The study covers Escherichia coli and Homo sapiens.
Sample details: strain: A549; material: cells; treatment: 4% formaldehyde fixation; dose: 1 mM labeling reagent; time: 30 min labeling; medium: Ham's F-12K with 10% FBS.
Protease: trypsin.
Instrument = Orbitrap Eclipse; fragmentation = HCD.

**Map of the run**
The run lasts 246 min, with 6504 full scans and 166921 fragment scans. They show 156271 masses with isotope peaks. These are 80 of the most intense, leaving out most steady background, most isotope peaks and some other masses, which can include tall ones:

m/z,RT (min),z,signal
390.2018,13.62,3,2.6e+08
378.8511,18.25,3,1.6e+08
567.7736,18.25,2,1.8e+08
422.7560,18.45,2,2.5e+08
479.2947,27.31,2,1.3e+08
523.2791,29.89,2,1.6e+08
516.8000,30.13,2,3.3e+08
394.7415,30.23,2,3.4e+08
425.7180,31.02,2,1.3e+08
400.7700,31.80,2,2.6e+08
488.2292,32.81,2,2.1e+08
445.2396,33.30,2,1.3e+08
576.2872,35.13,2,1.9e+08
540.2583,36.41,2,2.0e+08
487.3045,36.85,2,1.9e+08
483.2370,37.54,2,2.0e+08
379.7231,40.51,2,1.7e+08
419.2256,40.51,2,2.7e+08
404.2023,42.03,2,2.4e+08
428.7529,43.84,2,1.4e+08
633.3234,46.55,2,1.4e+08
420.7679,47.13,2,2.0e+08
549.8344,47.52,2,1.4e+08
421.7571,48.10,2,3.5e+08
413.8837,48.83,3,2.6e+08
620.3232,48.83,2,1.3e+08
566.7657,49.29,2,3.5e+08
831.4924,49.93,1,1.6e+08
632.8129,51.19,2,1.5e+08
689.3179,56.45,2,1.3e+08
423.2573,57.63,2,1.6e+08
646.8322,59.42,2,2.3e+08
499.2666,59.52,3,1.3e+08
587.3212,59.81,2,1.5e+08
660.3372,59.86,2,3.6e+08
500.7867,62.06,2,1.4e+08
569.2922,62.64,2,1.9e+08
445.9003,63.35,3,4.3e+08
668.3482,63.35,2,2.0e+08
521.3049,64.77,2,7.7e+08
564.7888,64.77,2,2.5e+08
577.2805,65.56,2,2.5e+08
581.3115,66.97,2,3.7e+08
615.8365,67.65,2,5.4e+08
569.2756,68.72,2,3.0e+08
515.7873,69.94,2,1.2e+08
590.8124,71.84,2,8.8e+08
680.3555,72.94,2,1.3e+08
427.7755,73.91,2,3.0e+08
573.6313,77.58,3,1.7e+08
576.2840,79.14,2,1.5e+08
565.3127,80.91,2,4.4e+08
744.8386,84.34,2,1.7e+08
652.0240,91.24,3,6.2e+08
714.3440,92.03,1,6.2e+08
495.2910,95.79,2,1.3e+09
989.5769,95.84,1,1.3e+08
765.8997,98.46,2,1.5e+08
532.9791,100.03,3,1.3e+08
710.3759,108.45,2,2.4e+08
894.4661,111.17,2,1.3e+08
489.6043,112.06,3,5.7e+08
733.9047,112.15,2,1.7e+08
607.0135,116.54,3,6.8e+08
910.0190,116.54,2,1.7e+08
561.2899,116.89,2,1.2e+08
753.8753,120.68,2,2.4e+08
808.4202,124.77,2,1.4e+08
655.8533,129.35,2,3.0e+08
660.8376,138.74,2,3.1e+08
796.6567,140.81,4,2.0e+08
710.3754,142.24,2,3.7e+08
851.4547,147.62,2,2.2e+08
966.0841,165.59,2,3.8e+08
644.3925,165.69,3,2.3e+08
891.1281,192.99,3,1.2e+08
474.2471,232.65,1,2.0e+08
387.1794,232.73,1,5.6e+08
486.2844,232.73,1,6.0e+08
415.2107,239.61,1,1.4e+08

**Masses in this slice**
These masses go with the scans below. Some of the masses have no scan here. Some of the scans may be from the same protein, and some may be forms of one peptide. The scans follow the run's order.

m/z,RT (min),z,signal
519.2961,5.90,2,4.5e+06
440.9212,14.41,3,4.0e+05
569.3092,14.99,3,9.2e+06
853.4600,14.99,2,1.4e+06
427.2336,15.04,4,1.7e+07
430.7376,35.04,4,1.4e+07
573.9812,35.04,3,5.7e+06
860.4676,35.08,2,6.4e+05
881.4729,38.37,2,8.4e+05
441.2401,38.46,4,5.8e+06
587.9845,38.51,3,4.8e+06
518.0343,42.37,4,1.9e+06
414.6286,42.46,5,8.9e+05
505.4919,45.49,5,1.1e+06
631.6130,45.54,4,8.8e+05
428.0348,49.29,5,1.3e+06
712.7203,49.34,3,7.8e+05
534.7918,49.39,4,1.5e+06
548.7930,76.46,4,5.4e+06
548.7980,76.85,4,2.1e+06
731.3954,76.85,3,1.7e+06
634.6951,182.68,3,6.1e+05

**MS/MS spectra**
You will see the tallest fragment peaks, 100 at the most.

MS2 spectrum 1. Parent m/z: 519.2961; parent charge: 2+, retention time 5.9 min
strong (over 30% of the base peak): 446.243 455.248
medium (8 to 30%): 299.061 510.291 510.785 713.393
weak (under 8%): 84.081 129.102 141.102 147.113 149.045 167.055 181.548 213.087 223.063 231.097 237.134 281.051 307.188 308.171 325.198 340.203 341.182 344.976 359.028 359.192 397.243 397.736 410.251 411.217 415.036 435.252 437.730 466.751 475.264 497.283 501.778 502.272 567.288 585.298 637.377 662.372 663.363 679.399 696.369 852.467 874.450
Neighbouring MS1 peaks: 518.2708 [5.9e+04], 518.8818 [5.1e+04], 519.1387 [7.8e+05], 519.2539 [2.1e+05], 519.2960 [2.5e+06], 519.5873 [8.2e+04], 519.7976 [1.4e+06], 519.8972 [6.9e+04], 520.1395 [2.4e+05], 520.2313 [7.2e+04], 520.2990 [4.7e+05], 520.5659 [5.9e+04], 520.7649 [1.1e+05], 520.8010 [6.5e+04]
Identified fragments: 147.113 y1 +K, 359.192 y3 +PD, 713.393 y6 +PTR, 435.252 y7++ +R, 325.198 b3 +APR, 679.399 b6 +PTR, 340.203 b6++, 446.243 b8++ +PD, 129.102 y1-H2O, 341.182 y3-H2O, 497.283 y4-H2O, 696.369 y6-NH3, 852.467 y7-NH3, 475.264 y8-NH3++, 307.188 b3-H2O, 308.171 b3-NH3, 662.372 b6-NH3, 874.450 b8-NH3, 437.730 b8-NH3++, 141.102 a2, 510.291 precursor-H2O++, 510.785 precursor-NH3++, 213.087 internal PD, 567.288 internal PTRPD, 84.081 immonium K-NH3
Suggested sequence: APRPTRPDK
Conf.: 99%

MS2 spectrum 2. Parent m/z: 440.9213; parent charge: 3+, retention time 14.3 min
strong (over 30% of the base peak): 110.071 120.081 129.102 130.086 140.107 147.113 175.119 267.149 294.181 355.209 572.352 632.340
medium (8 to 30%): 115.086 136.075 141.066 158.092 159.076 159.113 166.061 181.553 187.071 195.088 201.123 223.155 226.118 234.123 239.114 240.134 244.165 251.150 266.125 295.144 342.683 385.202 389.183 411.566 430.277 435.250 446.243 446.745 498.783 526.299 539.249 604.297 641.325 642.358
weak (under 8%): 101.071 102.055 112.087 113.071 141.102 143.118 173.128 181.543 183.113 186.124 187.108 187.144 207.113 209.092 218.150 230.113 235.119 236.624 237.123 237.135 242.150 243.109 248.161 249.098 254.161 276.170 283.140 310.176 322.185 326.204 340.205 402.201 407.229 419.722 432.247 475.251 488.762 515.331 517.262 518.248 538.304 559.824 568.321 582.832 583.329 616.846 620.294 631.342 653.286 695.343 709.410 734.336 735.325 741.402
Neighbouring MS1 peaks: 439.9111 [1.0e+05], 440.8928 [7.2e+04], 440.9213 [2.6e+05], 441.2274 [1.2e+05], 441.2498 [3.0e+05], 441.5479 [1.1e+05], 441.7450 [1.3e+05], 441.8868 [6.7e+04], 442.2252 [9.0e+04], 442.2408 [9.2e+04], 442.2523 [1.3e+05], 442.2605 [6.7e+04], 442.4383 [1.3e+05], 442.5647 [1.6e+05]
Identified fragments: 175.119 y1 +R, 430.277 y3 +K[+56.0262]A, 642.358 y5 +PD, 498.783 y8++ +PTR, 340.205 b6++, 446.243 b8++ +PD, 538.304 b9++ +K[+56.0262], 158.092 y1-NH3, 568.321 y9-NH3++, 616.846 y10-NH3++, 141.102 a2, 435.250 precursor-NH3+++, 112.087 immonium R-NH3
Suggested sequence: APRPTRPDK[+56.0262]AR
Conf.: 40%
Lower-ranked matches: something else - 60%

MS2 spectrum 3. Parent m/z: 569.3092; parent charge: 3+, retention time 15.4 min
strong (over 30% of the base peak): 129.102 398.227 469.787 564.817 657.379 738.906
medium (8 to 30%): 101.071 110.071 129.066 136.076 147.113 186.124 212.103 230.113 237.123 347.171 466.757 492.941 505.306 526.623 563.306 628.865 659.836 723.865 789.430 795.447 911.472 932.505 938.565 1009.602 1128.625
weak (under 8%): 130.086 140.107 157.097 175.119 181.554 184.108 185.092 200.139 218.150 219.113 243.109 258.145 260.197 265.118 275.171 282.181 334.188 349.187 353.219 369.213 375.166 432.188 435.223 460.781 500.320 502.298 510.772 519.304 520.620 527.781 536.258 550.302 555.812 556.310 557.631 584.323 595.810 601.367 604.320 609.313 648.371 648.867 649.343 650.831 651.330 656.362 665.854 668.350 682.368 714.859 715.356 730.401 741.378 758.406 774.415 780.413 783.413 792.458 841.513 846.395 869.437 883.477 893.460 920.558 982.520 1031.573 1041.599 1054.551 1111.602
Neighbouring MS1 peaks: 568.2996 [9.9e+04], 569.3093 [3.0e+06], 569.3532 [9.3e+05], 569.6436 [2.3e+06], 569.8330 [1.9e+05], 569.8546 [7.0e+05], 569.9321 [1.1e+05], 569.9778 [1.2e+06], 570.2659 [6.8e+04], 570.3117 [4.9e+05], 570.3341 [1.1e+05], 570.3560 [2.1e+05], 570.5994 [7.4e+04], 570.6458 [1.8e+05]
Identified fragments: 147.113 y1 +K, 260.197 y2 +L, 502.298 y4 +NQ, 601.367 y5 +V, 795.447 y7 +HG, 398.227 y7++, 932.505 y8 +H, 466.757 y8++, 1031.573 y9 +V, 1128.625 y10 +P, 564.817 y10++, 628.865 y11++ +K, 657.379 y12++ +G, 738.906 y13++ +Y, 492.941 y13+++, 789.430 y14++ +T, 526.623 y14+++, 550.302 y15+++ +A, 129.066 b2 +GA, 230.113 b3 +T, 774.415 b8, 911.472 b9 +H, 659.836 b13++, 723.865 b14++ +Q, 780.413 b15++ +L, 129.102 y1-H2O, 130.086 y1-NH3, 1111.602 y10-NH3, 556.310 y10-NH3++, 648.867 y12-NH3++, 730.401 y13-NH3++, 212.103 b3-H2O, 375.166 b4-H2O, 432.188 b5-H2O, 893.460 b9-H2O, 650.831 b13-H2O++, 714.859 b14-H2O++, 715.356 b14-NH3++, 101.071 a2, 883.477 a9, 563.306 precursor-H2O+++, 157.097 internal GV, 186.124 internal GK, 237.123 internal TY-CO, 243.109 internal NQ, 265.118 internal TY, 334.188 internal PVH, 349.187 internal YGK, 110.071 immonium H, 136.076 immonium Y, 651.330 b13-H2O++ 13C
Suggested sequence: GATYGKPVHHGVNQLK
Conf.: 99%

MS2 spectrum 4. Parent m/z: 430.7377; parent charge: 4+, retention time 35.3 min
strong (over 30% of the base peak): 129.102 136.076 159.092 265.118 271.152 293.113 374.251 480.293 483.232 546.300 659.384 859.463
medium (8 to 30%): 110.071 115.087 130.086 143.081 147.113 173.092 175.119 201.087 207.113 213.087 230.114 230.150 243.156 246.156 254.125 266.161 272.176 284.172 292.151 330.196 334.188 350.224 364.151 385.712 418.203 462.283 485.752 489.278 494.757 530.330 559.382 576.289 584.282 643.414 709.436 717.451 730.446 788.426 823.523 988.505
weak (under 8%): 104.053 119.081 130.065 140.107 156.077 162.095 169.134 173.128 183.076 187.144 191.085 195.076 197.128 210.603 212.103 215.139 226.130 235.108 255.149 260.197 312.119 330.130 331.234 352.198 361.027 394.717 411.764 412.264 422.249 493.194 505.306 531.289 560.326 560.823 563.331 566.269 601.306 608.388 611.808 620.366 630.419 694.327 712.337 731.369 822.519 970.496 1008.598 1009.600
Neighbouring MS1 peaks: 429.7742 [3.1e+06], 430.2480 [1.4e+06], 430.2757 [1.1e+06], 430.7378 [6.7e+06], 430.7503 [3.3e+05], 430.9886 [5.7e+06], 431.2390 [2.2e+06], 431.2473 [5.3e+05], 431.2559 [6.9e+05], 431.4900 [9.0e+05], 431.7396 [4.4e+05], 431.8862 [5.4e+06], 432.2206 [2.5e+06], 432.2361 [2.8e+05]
Identified fragments: 147.113 y1 +K, 284.172 y2 +H, 480.293 y4 +PV, 608.388 y5 +K, 709.436 y6 +T, 822.519 y7 +I, 411.764 y7++, 1008.598 y8 +W, 271.152 b2 +RN, 483.232 b4 +PD, 584.282 b5 +T, 712.337 b6 +Q, 129.102 y1-H2O, 130.086 y1-NH3, 266.161 y2-H2O, 462.283 y4-H2O, 254.125 b2-NH3, 566.269 b5-H2O, 694.327 b6-H2O, 243.156 a2, 334.188 internal PVH, 110.071 immonium H, 159.092 immonium W
Suggested sequence: RNPDTQWITKPVHK
Conf.: 99%

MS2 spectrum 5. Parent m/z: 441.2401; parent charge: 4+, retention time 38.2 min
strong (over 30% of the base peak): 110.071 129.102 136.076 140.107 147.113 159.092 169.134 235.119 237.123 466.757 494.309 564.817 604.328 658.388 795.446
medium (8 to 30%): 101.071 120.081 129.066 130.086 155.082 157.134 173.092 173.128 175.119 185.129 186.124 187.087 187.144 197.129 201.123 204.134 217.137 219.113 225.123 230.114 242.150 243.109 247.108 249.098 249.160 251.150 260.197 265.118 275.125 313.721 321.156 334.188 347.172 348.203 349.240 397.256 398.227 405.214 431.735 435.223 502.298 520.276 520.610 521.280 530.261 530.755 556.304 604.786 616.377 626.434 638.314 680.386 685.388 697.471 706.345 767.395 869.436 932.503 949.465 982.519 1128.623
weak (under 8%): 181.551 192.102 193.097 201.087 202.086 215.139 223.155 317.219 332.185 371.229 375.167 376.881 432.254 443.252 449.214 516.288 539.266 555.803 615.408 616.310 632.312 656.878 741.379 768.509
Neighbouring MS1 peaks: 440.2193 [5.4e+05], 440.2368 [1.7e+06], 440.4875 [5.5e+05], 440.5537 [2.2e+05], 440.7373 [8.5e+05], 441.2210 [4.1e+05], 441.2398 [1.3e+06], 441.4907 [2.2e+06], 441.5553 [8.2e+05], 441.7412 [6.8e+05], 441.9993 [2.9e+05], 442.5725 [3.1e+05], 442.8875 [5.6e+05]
Compared with scan 3, this peptide measures about 56.03 Da heavier. The peaks in common include scan 3's y2, y4, y7, y7++, y8, y8++, y10 and y10++. Moved by the same mass, divided by the ion's charge: that scan's y11++ to 656.878, y12++ to 685.388.
Identified fragments: 147.113 y1 +K, 260.197 y2 +L, 502.298 y4 +NQ, 658.388 y6 +GV, 795.446 y7 +H, 398.227 y7++, 932.503 y8 +H, 466.757 y8++, 516.288 y9++ +V, 1128.623 y10 +P, 564.817 y10++, 376.881 y10+++, 656.878 y11++ +K[+56.0262], 685.388 y12++ +G, 129.066 b2 +GA, 230.114 b3 +T, 129.102 y1-H2O, 130.086 y1-NH3, 371.229 y3-NH3, 556.304 y10-NH3++, 375.167 b4-H2O, 616.310 b6-H2O, 101.071 a2, 334.188 internal PVH, 405.214 internal YGK[+56.0262], 110.071 immonium H, 136.076 immonium Y
Suggested sequence: GATYGK[+56.0262]PVHHGVNQLK
Conf.: 90%

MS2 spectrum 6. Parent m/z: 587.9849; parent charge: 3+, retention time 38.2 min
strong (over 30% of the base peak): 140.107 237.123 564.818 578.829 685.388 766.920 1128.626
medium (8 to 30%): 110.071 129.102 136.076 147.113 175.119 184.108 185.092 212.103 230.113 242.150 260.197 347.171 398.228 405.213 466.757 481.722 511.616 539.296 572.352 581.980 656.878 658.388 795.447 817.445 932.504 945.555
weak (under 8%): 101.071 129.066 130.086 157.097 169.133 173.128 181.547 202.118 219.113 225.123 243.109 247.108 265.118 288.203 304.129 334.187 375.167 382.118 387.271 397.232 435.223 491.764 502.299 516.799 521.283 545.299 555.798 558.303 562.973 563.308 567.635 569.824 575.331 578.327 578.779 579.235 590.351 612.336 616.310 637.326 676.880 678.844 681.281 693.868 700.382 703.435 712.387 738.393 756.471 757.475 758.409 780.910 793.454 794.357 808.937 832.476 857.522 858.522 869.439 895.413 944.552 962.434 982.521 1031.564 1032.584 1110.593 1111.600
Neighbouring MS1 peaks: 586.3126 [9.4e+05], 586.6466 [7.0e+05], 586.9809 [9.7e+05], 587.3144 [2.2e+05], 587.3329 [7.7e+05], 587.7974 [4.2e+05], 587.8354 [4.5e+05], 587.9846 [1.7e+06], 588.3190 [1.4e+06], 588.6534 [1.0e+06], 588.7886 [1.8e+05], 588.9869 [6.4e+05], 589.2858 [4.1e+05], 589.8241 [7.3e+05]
Same neutral mass as scan 5, in a different charge state and at about the same time. The peaks in common include that scan's y7, y7++, y8, y8++, y10, y10++, y11++ and y12++.
Identified fragments: 147.113 y1 +K, 260.197 y2 +L, 502.299 y4 +NQ, 658.388 y6 +GV, 795.447 y7 +H, 398.228 y7++, 932.504 y8 +H, 466.757 y8++, 1128.626 y10 +PV, 564.818 y10++, 656.878 y11++ +K[+56.0262], 685.388 y12++ +G, 766.920 y13++ +Y, 511.616 y13+++, 817.445 y14++ +T, 545.299 y14+++, 129.066 b2 +GA, 230.113 b3 +T, 129.102 y1-H2O, 130.086 y1-NH3, 1111.600 y10-NH3, 676.880 y12-NH3++, 758.409 y13-NH3++, 808.937 y14-NH3++, 212.103 b3-H2O, 375.167 b4-H2O, 616.310 b6-H2O, 678.844 b13-H2O++, 101.071 a2, 202.118 a3, 581.980 precursor-H2O+++, 157.097 internal GV, 237.123 internal TY-CO, 242.150 internal GK[+56.0262], 243.109 internal NQ, 247.108 internal TY-H2O, 265.118 internal TY, 334.187 internal PVH, 405.213 internal YGK[+56.0262], 110.071 immonium H, 136.076 immonium Y
Suggested sequence: GATYGK[+56.0262]PVHHGVNQLK
Conf.: 90%

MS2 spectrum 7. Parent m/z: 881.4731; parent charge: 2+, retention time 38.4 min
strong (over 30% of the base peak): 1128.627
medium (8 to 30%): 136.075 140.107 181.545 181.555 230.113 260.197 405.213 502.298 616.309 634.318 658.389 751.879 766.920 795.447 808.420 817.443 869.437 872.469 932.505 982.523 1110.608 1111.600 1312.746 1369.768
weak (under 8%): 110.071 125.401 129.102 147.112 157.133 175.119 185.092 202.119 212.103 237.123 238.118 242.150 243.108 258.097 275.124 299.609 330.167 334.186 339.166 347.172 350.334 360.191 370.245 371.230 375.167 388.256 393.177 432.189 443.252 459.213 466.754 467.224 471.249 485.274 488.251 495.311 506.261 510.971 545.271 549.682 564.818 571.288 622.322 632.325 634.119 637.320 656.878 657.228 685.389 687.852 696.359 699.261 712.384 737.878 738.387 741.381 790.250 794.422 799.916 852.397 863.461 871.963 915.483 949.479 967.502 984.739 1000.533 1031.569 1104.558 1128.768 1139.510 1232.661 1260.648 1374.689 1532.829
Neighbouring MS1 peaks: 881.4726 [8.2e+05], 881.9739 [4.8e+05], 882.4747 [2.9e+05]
Same neutral mass as scan 5, at another charge and at about the same time. Recurring here: that scan's y6, y7, y8, y8++, y10, y10++, y11++ and y12++.
Identified fragments: 147.112 y1 +K, 260.197 y2 +L, 388.256 y3 +Q, 502.298 y4 +N, 658.389 y6 +GV, 795.447 y7 +H, 932.505 y8 +H, 466.754 y8++, 1031.569 y9 +V, 1128.627 y10 +P, 564.818 y10++, 1312.746 y11 +K[+56.0262], 656.878 y11++, 1369.768 y12 +G, 685.389 y12++, 1532.829 y13 +Y, 766.920 y13++, 817.443 y14++ +T, 230.113 b3 +GAT, 393.177 b4 +Y, 634.318 b6 +GK[+56.0262], 967.502 b9 +PVH, 1104.558 b10 +H, 1260.648 b12 +GV, 1374.689 b13 +N, 687.852 b13++, 751.879 b14++ +Q, 808.420 b15++ +L, 129.102 y1-H2O, 370.245 y3-H2O, 371.230 y3-NH3, 485.274 y4-NH3, 915.483 y8-NH3, 1111.600 y10-NH3, 212.103 b3-H2O, 375.167 b4-H2O, 432.189 b5-H2O, 616.309 b6-H2O, 202.119 a3, 872.469 precursor-H2O++, 242.150 internal GK[+56.0262], 243.108 internal NQ, 275.124 internal HH, 334.186 internal PVH, 405.213 internal YGK[+56.0262], 471.249 internal PVHH, 506.261 internal TYGK[+56.0262], 110.071 immonium H, 136.075 immonium Y
Suggested sequence: GATYGK[+56.0262]PVHHGVNQLK
Conf.: 90%

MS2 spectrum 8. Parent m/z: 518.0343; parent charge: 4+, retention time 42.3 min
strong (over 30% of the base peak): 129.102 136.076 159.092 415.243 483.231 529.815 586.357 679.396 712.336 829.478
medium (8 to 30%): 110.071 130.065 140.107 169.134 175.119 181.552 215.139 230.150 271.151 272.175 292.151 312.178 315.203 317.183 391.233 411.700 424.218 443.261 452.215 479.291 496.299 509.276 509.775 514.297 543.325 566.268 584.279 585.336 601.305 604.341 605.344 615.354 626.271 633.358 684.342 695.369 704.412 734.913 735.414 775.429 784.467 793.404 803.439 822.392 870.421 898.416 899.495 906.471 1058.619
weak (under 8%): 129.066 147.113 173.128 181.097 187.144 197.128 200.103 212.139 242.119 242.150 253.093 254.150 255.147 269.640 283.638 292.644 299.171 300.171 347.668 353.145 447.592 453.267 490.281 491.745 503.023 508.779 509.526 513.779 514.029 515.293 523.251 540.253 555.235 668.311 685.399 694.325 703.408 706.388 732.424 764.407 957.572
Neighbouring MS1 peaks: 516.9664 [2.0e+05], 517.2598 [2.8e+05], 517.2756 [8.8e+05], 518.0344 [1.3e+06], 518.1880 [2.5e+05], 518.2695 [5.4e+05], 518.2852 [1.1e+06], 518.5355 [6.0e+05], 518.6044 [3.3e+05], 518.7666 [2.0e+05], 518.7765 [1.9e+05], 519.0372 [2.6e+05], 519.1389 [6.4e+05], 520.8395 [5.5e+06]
Against scan 4, the neutral mass is about 349.19 Da heavier. Shared peaks include scan 4's b2, b4, b5 and b6. Shifted by that mass: that scan's y1 to 496.299 (y3 here), y2 to 633.358 (y4 here), y4 to 829.478 (y6 here), y5 to 957.572 (y7 here), y6 to 1058.619 (y8 here).
Identified fragments: 175.119 y1 +R, 312.178 y2 +H, 496.299 y3 +K[+56.0262], 633.358 y4 +H, 317.183 y4++, 732.424 y5 +V, 829.478 y6 +P, 415.243 y6++, 957.572 y7 +K, 479.291 y7++, 1058.619 y8 +T, 529.815 y8++, 586.357 y9++ +I, 679.396 y10++ +W, 453.267 y10+++, 271.151 b2 +RN, 483.231 b4 +PD, 242.119 b4++, 584.279 b5 +T, 292.644 b5++, 712.336 b6 +Q, 898.416 b7 +W, 734.913 y11-NH3++, 566.268 b5-H2O, 283.638 b5-H2O++, 694.325 b6-H2O, 347.668 b6-H2O++, 684.342 a6, 870.421 a7, 513.779 precursor-NH3++++, 169.134 internal PV-CO, 187.144 internal IT-CO, 197.128 internal PV, 212.139 internal TK-H2O, 215.139 internal IT, 230.150 internal TK, 272.175 internal WI-CO, 300.171 internal WI, 110.071 immonium H, 159.092 immonium W, 514.029 precursor-NH3++++ 13C, 735.414 y11-NH3++ 13C
Suggested sequence: RNPDTQWITKPVHK[+56.0262]HR
Conf.: 90%

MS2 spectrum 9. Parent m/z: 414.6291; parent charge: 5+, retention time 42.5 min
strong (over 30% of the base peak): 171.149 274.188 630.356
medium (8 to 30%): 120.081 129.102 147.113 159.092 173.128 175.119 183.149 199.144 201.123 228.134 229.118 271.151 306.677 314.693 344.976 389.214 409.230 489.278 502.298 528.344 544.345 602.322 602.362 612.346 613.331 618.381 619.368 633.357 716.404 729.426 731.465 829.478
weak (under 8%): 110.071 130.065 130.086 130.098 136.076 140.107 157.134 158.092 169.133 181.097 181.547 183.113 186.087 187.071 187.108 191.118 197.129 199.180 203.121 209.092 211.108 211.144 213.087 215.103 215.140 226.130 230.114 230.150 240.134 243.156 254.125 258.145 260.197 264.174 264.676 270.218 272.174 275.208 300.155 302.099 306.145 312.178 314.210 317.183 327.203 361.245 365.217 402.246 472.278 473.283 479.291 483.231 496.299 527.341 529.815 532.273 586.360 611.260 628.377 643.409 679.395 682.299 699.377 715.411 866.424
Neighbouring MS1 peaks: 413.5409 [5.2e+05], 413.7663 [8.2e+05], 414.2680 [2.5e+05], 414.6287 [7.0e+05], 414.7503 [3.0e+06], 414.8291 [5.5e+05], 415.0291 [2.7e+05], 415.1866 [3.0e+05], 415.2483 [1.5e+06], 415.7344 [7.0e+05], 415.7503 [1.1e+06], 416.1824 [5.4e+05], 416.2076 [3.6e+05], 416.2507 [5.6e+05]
The same neutral mass as scan 8, at another charge and at about the same time. Recurring here: that scan's y3, y4, y4++, y6, y7++, y8++, y9++ and y10++.
Identified fragments: 175.119 y1 +R, 312.178 y2 +H, 496.299 y3 +K[+56.0262], 633.357 y4 +H, 317.183 y4++, 829.478 y6 +PV, 479.291 y7++ +K, 529.815 y8++ +T, 586.360 y9++ +I, 679.395 y10++ +W, 271.151 b2 +RN, 483.231 b4 +PD, 158.092 y1-NH3, 254.125 b2-NH3, 243.156 a2, 110.071 immonium H, 159.092 immonium W
Suggested sequence: RNPDTQWITKPVHK[+56.0262]HR
Conf.: 90%

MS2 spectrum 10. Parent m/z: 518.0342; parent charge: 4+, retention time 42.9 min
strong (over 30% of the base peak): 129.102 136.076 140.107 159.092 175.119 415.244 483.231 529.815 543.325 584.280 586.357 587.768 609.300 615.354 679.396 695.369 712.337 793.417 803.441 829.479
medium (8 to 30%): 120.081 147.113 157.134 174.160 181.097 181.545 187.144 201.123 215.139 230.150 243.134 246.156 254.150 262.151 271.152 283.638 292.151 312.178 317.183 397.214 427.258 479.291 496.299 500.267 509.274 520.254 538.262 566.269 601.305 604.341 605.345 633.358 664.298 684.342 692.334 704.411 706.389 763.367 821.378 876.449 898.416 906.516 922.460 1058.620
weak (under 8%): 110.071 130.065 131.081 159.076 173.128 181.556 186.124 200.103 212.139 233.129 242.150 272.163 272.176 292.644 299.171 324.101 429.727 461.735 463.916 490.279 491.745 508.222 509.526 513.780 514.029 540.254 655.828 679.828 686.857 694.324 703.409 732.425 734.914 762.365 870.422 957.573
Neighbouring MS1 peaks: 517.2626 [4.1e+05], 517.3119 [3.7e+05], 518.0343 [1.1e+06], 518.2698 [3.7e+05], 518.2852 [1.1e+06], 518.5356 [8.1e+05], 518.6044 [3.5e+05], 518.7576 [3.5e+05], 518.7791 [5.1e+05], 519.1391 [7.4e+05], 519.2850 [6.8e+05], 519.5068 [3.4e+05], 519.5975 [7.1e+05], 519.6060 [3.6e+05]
Same precursor as scan 8. Recurring here: scan 8's y6, y6++, y7, y7++, y8, y8++, y9++ and y10++.
Identified fragments: 175.119 y1 +R, 312.178 y2 +H, 496.299 y3 +K[+56.0262], 633.358 y4 +H, 317.183 y4++, 732.425 y5 +V, 829.479 y6 +P, 415.244 y6++, 957.573 y7 +K, 479.291 y7++, 1058.620 y8 +T, 529.815 y8++, 586.357 y9++ +I, 679.396 y10++ +W, 271.152 b2 +RN, 483.231 b4 +PD, 584.280 b5 +T, 292.644 b5++, 712.337 b6 +Q, 898.416 b7 +W, 734.914 y11-NH3++, 566.269 b5-H2O, 283.638 b5-H2O++, 694.324 b6-H2O, 684.342 a6, 870.422 a7, 513.780 precursor-NH3++++, 187.144 internal IT-CO, 212.139 internal TK-H2O, 215.139 internal IT, 230.150 internal TK, 110.071 immonium H, 159.092 immonium W, 514.029 precursor-NH3++++ 13C
Suggested sequence: RNPDTQWITKPVHK[+56.0262]HR
Conf.: 90%

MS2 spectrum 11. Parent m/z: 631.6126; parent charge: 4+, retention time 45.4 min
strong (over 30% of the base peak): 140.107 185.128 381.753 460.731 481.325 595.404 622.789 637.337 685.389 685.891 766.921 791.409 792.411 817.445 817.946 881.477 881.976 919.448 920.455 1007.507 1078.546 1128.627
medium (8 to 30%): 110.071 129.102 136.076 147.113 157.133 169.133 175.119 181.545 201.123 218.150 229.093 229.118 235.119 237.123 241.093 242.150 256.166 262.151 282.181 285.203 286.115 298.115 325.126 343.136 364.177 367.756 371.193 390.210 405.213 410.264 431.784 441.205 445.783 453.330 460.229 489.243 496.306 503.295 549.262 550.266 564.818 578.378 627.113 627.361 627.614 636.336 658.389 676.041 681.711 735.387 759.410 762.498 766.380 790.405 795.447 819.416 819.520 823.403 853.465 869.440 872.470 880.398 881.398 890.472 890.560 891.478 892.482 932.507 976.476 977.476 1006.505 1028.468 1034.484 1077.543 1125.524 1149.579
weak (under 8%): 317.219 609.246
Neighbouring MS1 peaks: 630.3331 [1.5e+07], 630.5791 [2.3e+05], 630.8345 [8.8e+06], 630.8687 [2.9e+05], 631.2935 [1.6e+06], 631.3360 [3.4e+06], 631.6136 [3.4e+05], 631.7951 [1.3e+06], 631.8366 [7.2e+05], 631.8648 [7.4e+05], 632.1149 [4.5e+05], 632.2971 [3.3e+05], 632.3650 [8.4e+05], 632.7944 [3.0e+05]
Compared with scan 6, the neutral mass is about 761.49 Da heavier. Shared peaks include that scan's y6, y7, y8, y10, y10++, y12++, y13++ and y14++. Moved by the same mass: scan 6's b2 to 890.560 (b8 here).
Identified fragments: 147.113 y1 +K, 658.389 y6, 795.447 y7 +H, 932.507 y8 +H, 1128.627 y10 +PV, 564.818 y10++, 685.389 y12++ +GK[+56.0262], 766.921 y13++ +Y, 817.445 y14++ +T, 881.477 y16++ +GA, 681.711 y18+++ +PK[+56.0262], 285.203 b2 +KR, 481.325 b4 +PV, 578.378 b5 +P, 762.498 b6 +K[+56.0262], 381.753 b6++, 819.520 b7 +G, 410.264 b7++, 890.560 b8 +A, 445.783 b8++, 496.306 b9++ +T, 129.102 y1-H2O, 872.470 y16-H2O++, 453.330 a4, 627.113 precursor-H2O++++, 627.361 precursor-NH3++++, 405.213 internal YGK[+56.0262], 110.071 immonium H, 136.076 immonium Y, 627.614 precursor-NH3++++ 13C, 685.891 y12++ 13C, 817.946 y14++ 13C, 881.976 y16++ 13C
Suggested sequence: KRPVPK[+56.0262]GATYGK[+56.0262]PVHHGVNQLK
Conf.: 90%

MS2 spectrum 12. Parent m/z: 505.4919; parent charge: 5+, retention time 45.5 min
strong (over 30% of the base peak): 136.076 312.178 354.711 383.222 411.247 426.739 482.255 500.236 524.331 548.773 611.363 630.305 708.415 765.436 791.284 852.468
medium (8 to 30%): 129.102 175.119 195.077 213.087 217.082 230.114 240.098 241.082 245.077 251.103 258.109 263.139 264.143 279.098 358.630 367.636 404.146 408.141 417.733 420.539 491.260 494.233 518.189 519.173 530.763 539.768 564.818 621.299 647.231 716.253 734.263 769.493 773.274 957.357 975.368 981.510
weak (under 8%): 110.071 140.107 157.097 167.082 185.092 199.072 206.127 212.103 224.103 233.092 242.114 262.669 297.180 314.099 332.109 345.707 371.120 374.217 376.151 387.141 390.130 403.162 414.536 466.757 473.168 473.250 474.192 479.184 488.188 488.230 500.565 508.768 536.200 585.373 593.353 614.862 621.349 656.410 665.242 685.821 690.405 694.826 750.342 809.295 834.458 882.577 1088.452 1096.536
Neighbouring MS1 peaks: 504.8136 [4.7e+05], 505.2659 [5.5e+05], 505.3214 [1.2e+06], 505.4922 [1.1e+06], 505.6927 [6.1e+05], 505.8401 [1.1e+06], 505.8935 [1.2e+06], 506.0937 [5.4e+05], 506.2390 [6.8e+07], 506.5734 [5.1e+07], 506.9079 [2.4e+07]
Identified fragments: no assignments
Suggested sequence: unassigned

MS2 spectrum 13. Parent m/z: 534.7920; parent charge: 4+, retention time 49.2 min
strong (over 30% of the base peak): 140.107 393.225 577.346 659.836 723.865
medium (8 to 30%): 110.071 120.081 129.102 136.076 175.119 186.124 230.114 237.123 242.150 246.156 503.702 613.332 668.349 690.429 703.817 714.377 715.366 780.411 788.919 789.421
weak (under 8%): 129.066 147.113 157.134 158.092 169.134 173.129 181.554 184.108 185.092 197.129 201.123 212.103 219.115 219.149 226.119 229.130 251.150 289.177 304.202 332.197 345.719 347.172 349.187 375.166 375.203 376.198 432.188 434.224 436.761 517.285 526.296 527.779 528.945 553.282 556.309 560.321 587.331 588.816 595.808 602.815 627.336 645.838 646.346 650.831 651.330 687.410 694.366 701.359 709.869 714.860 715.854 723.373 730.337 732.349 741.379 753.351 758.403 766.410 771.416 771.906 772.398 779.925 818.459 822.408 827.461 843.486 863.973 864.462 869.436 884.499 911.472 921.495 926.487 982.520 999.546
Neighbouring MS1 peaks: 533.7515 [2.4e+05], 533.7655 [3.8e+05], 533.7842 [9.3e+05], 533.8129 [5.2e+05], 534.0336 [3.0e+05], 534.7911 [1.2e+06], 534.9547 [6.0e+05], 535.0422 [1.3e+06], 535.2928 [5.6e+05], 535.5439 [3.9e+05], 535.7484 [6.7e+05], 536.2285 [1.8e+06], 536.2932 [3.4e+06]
Relative to scan 3, this peptide measures about 430.23 Da heavier. Recurring here: that scan's b2, b3, b9, b13++, b14++ and b15++. Shifted by that mass: that scan's y1 to 577.346 (y4 here), y2 to 690.429 (y5 here).
Identified fragments: 175.119 y1 +R, 246.156 y2 +A, 393.225 y3 +F, 577.346 y4 +K[+56.0262], 289.177 y4++, 690.429 y5 +L, 345.719 y5++, 129.066 b2 +GA, 230.114 b3 +T, 911.472 b9, 553.282 b11++ +HG, 602.815 b12++ +V, 659.836 b13++ +N, 723.865 b14++ +Q, 780.411 b15++ +L, 158.092 y1-NH3, 229.130 y2-NH3, 376.198 y3-NH3, 560.321 y4-NH3, 863.973 y15-NH3++, 212.103 b3-H2O, 375.166 b4-H2O, 432.188 b5-H2O, 650.831 b13-H2O++, 651.330 b13-NH3++, 714.860 b14-H2O++, 169.134 internal PV-CO, 186.124 internal GK, 197.129 internal PV, 219.115 internal FA, 242.150 internal QL, 304.202 internal K[+56.0262]F-CO, 332.197 internal K[+56.0262]F, 349.187 internal YGK, 627.336 internal PVHHGV, 110.071 immonium H, 120.081 immonium F, 136.076 immonium Y
Suggested sequence: GATYGKPVHHGVNQLK[+56.0262]FAR
Conf.: 90%

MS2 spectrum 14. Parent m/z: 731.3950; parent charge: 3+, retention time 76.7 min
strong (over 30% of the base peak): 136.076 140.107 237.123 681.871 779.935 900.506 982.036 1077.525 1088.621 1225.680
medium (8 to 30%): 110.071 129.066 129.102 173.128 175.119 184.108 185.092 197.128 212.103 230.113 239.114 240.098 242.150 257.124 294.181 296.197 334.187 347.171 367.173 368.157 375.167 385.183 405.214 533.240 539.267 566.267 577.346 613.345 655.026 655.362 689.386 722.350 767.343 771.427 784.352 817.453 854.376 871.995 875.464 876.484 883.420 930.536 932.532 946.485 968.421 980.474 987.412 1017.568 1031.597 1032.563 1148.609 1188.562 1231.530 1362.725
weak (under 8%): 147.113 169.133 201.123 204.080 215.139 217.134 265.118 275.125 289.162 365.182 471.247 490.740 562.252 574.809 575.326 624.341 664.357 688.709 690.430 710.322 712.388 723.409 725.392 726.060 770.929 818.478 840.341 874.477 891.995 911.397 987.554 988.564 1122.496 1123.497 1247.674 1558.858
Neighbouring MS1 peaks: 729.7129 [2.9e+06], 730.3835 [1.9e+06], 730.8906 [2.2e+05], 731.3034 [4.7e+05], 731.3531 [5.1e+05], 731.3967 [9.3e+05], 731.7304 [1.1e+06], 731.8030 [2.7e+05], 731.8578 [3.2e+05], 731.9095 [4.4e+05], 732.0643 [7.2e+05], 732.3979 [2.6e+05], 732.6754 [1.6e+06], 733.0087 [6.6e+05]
Compared with scan 13, this peptide measures about 56.02 Da heavier. Recurring here: scan 13's b2, b3, y1, y4 and y5.
Identified fragments: 175.119 y1 +R, 577.346 y4 +K[+56.0262]FA, 690.430 y5 +L, 932.532 y7 +NQ, 1031.597 y8 +V, 1088.621 y9 +G, 1225.680 y10 +H, 613.345 y10++, 681.871 y11++ +H, 1558.858 y13 +PV, 779.935 y13++, 871.995 y14++ +K[+56.0262], 900.506 y15++ +G, 982.036 y16++ +Y, 655.026 y16+++, 1032.563 y17++ +T, 688.709 y17+++, 712.388 y18+++ +A, 129.066 b2 +GA, 230.113 b3 +T, 771.427 y13-NH3++, 891.995 y15-NH3++, 212.103 b3-H2O, 375.167 b4-H2O, 725.392 precursor-H2O+++, 169.133 internal PV-CO, 197.128 internal PV, 237.123 internal TY-CO, 242.150 internal GK[+56.0262], 265.118 internal TY, 275.125 internal HH, 334.187 internal PVH, 405.214 internal YGK[+56.0262], 471.247 internal PVHH, 110.071 immonium H, 136.076 immonium Y, 655.362 y16+++ 13C
Suggested sequence: GATYGK[+56.0262]PVHHGVNQLK[+56.0262]FAR
Conf.: 90%

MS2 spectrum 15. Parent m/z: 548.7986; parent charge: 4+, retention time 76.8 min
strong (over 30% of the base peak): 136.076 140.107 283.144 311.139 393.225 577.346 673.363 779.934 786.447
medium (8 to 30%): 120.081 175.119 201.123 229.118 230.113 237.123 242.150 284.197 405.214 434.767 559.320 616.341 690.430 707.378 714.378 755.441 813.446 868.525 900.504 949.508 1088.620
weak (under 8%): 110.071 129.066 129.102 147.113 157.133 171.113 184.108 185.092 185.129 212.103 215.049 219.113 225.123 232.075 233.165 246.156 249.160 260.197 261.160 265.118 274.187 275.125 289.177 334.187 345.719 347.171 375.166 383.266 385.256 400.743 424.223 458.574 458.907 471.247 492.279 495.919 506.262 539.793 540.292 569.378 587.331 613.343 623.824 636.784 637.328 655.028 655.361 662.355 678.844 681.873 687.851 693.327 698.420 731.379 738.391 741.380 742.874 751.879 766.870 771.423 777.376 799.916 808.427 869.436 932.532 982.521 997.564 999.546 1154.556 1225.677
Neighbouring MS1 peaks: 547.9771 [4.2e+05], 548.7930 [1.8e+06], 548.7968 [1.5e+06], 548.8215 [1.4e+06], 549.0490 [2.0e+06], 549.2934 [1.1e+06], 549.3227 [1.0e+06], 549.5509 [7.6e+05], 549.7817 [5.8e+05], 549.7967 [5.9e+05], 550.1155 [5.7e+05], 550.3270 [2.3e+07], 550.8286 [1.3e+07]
The same neutral mass as scan 14, in a different charge state and at about the same time. Shared peaks include that scan's y7, y9, y10, y10++, y11++, y13++, y15++ and y16+++.
Identified fragments: 175.119 y1 +R, 246.156 y2 +A, 393.225 y3 +F, 577.346 y4 +K[+56.0262], 289.177 y4++, 690.430 y5 +L, 345.719 y5++, 932.532 y7 +NQ, 1088.620 y9 +GV, 1225.677 y10 +H, 613.343 y10++, 681.873 y11++ +H, 779.934 y13++ +PV, 900.504 y15++ +GK[+56.0262], 655.028 y16+++ +Y, 129.066 b2 +GA, 230.113 b3 +T, 731.379 b7, 687.851 b13++, 458.907 b13+++, 751.879 b14++ +Q, 808.427 b15++ +L, 673.363 b18+++ +K[+56.0262]FA, 771.423 y13-NH3++, 212.103 b3-H2O, 375.166 b4-H2O, 678.844 b13-H2O++, 742.874 b14-H2O++, 334.187 internal PVH, 405.214 internal YGK[+56.0262], 471.247 internal PVHH, 506.262 internal TYGK[+56.0262], 110.071 immonium H, 120.081 immonium F, 136.076 immonium Y, 655.361 y16+++ 13C
Suggested sequence: GATYGK[+56.0262]PVHHGVNQLK[+56.0262]FAR
Conf.: 85%
Lower-ranked matches: something else - 15%

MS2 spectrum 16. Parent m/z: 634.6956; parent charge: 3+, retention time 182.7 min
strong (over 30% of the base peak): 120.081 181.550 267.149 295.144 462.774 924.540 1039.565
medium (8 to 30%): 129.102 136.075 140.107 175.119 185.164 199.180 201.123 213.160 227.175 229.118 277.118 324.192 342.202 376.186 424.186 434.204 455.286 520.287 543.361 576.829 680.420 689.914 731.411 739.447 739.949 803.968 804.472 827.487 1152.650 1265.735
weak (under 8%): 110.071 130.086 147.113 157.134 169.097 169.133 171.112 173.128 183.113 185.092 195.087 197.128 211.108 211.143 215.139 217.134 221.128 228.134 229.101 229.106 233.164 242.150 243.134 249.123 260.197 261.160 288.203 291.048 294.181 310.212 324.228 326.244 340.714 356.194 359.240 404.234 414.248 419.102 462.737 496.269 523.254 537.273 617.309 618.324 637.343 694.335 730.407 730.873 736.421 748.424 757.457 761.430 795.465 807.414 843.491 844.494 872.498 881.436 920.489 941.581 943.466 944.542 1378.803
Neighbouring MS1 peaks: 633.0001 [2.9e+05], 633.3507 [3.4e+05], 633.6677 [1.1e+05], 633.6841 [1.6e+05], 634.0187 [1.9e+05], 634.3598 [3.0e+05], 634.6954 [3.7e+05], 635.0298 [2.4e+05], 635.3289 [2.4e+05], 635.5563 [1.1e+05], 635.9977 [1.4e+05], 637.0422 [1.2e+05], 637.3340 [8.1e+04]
Identified fragments: 175.119 y1 +R, 288.203 y2 +I, 359.240 y3 +A, 543.361 y4 +K[+56.0262], 680.420 y5 +H, 340.714 y5++, 827.487 y6 +F, 414.248 y6++, 924.540 y7 +P, 462.774 y7++, 1039.565 y8 +D, 520.287 y8++, 1152.650 y9 +I, 576.829 y9++, 1265.735 y10 +L, 689.914 y11++ +I, 739.447 y12++ +V, 803.968 y13++ +E, 295.144 b2 +FF, 424.186 b3 +E, 523.254 b4 +V, 618.324 b5-H2O, 731.411 b6-H2O, 844.494 b7-H2O, 267.149 a2, 185.164 internal VI-CO, 199.180 internal IL-CO, 201.123 internal EV-CO, 211.108 internal EV-H2O, 213.160 internal VI, 227.175 internal IL, 229.118 internal EV, 249.123 internal FE-CO, 277.118 internal FE, 324.192 internal EVI-H2O, 326.244 internal VIL, 342.202 internal EVI, 376.186 internal FEV, 455.286 internal EVIL, 637.343 internal PFHK[+56.0262]A, 110.071 immonium H, 120.081 immonium F, 739.949 y12++ 13C, 804.472 y13++ 13C
Suggested sequence: FFEVILIDPFHK[+56.0262]AIR via the M+1 peak
Conf.: 90%

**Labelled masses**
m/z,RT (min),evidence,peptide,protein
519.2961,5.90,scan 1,APRPTRPDK,RPL15
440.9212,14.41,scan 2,APRPTRPDK[+56.0262]AR (only a guess),"RPL15, if the peptide is right"
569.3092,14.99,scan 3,GATYGKPVHHGVNQLK,RPL15
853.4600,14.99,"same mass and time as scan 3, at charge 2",GATYGKPVHHGVNQLK,RPL15
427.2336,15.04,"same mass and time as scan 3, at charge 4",GATYGKPVHHGVNQLK,RPL15
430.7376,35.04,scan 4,RNPDTQWITKPVHK,RPL15
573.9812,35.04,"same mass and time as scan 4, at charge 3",RNPDTQWITKPVHK,RPL15
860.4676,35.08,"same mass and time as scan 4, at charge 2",RNPDTQWITKPVHK,RPL15
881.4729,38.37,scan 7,GATYGK[+56.0262]PVHHGVNQLK,RPL15
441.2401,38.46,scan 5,GATYGK[+56.0262]PVHHGVNQLK,RPL15
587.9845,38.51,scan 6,GATYGK[+56.0262]PVHHGVNQLK,RPL15
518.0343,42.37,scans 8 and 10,RNPDTQWITKPVHK[+56.0262]HR,RPL15
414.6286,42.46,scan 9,RNPDTQWITKPVHK[+56.0262]HR,RPL15
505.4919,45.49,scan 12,no label,-
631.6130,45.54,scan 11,KRPVPK[+56.0262]GATYGK[+56.0262]PVHHGVNQLK,RPL15
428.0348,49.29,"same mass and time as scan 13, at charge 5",GATYGKPVHHGVNQLK[+56.0262]FAR,RPL15
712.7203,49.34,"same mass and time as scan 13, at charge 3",GATYGKPVHHGVNQLK[+56.0262]FAR,RPL15
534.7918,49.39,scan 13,GATYGKPVHHGVNQLK[+56.0262]FAR,RPL15
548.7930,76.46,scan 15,GATYGK[+56.0262]PVHHGVNQLK[+56.0262]FAR,RPL15
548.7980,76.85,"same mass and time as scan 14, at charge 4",GATYGK[+56.0262]PVHHGVNQLK[+56.0262]FAR,RPL15
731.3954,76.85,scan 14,GATYGK[+56.0262]PVHHGVNQLK[+56.0262]FAR,RPL15
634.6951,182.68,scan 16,FFEVILIDPFHK[+56.0262]AIR via the M+1 peak,RPL15

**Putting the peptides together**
- Scans 1, 3, 4, 5, 6, 7, 8, 9, 10, 11, 13, 14, 15 and 16: 7 peptides of Large ribosomal subunit protein eL15 (RPL15, P61313). These scans cover residues 39-47, 72-96 and 129-159 of its 204 residues. Scan 2 may belong here too.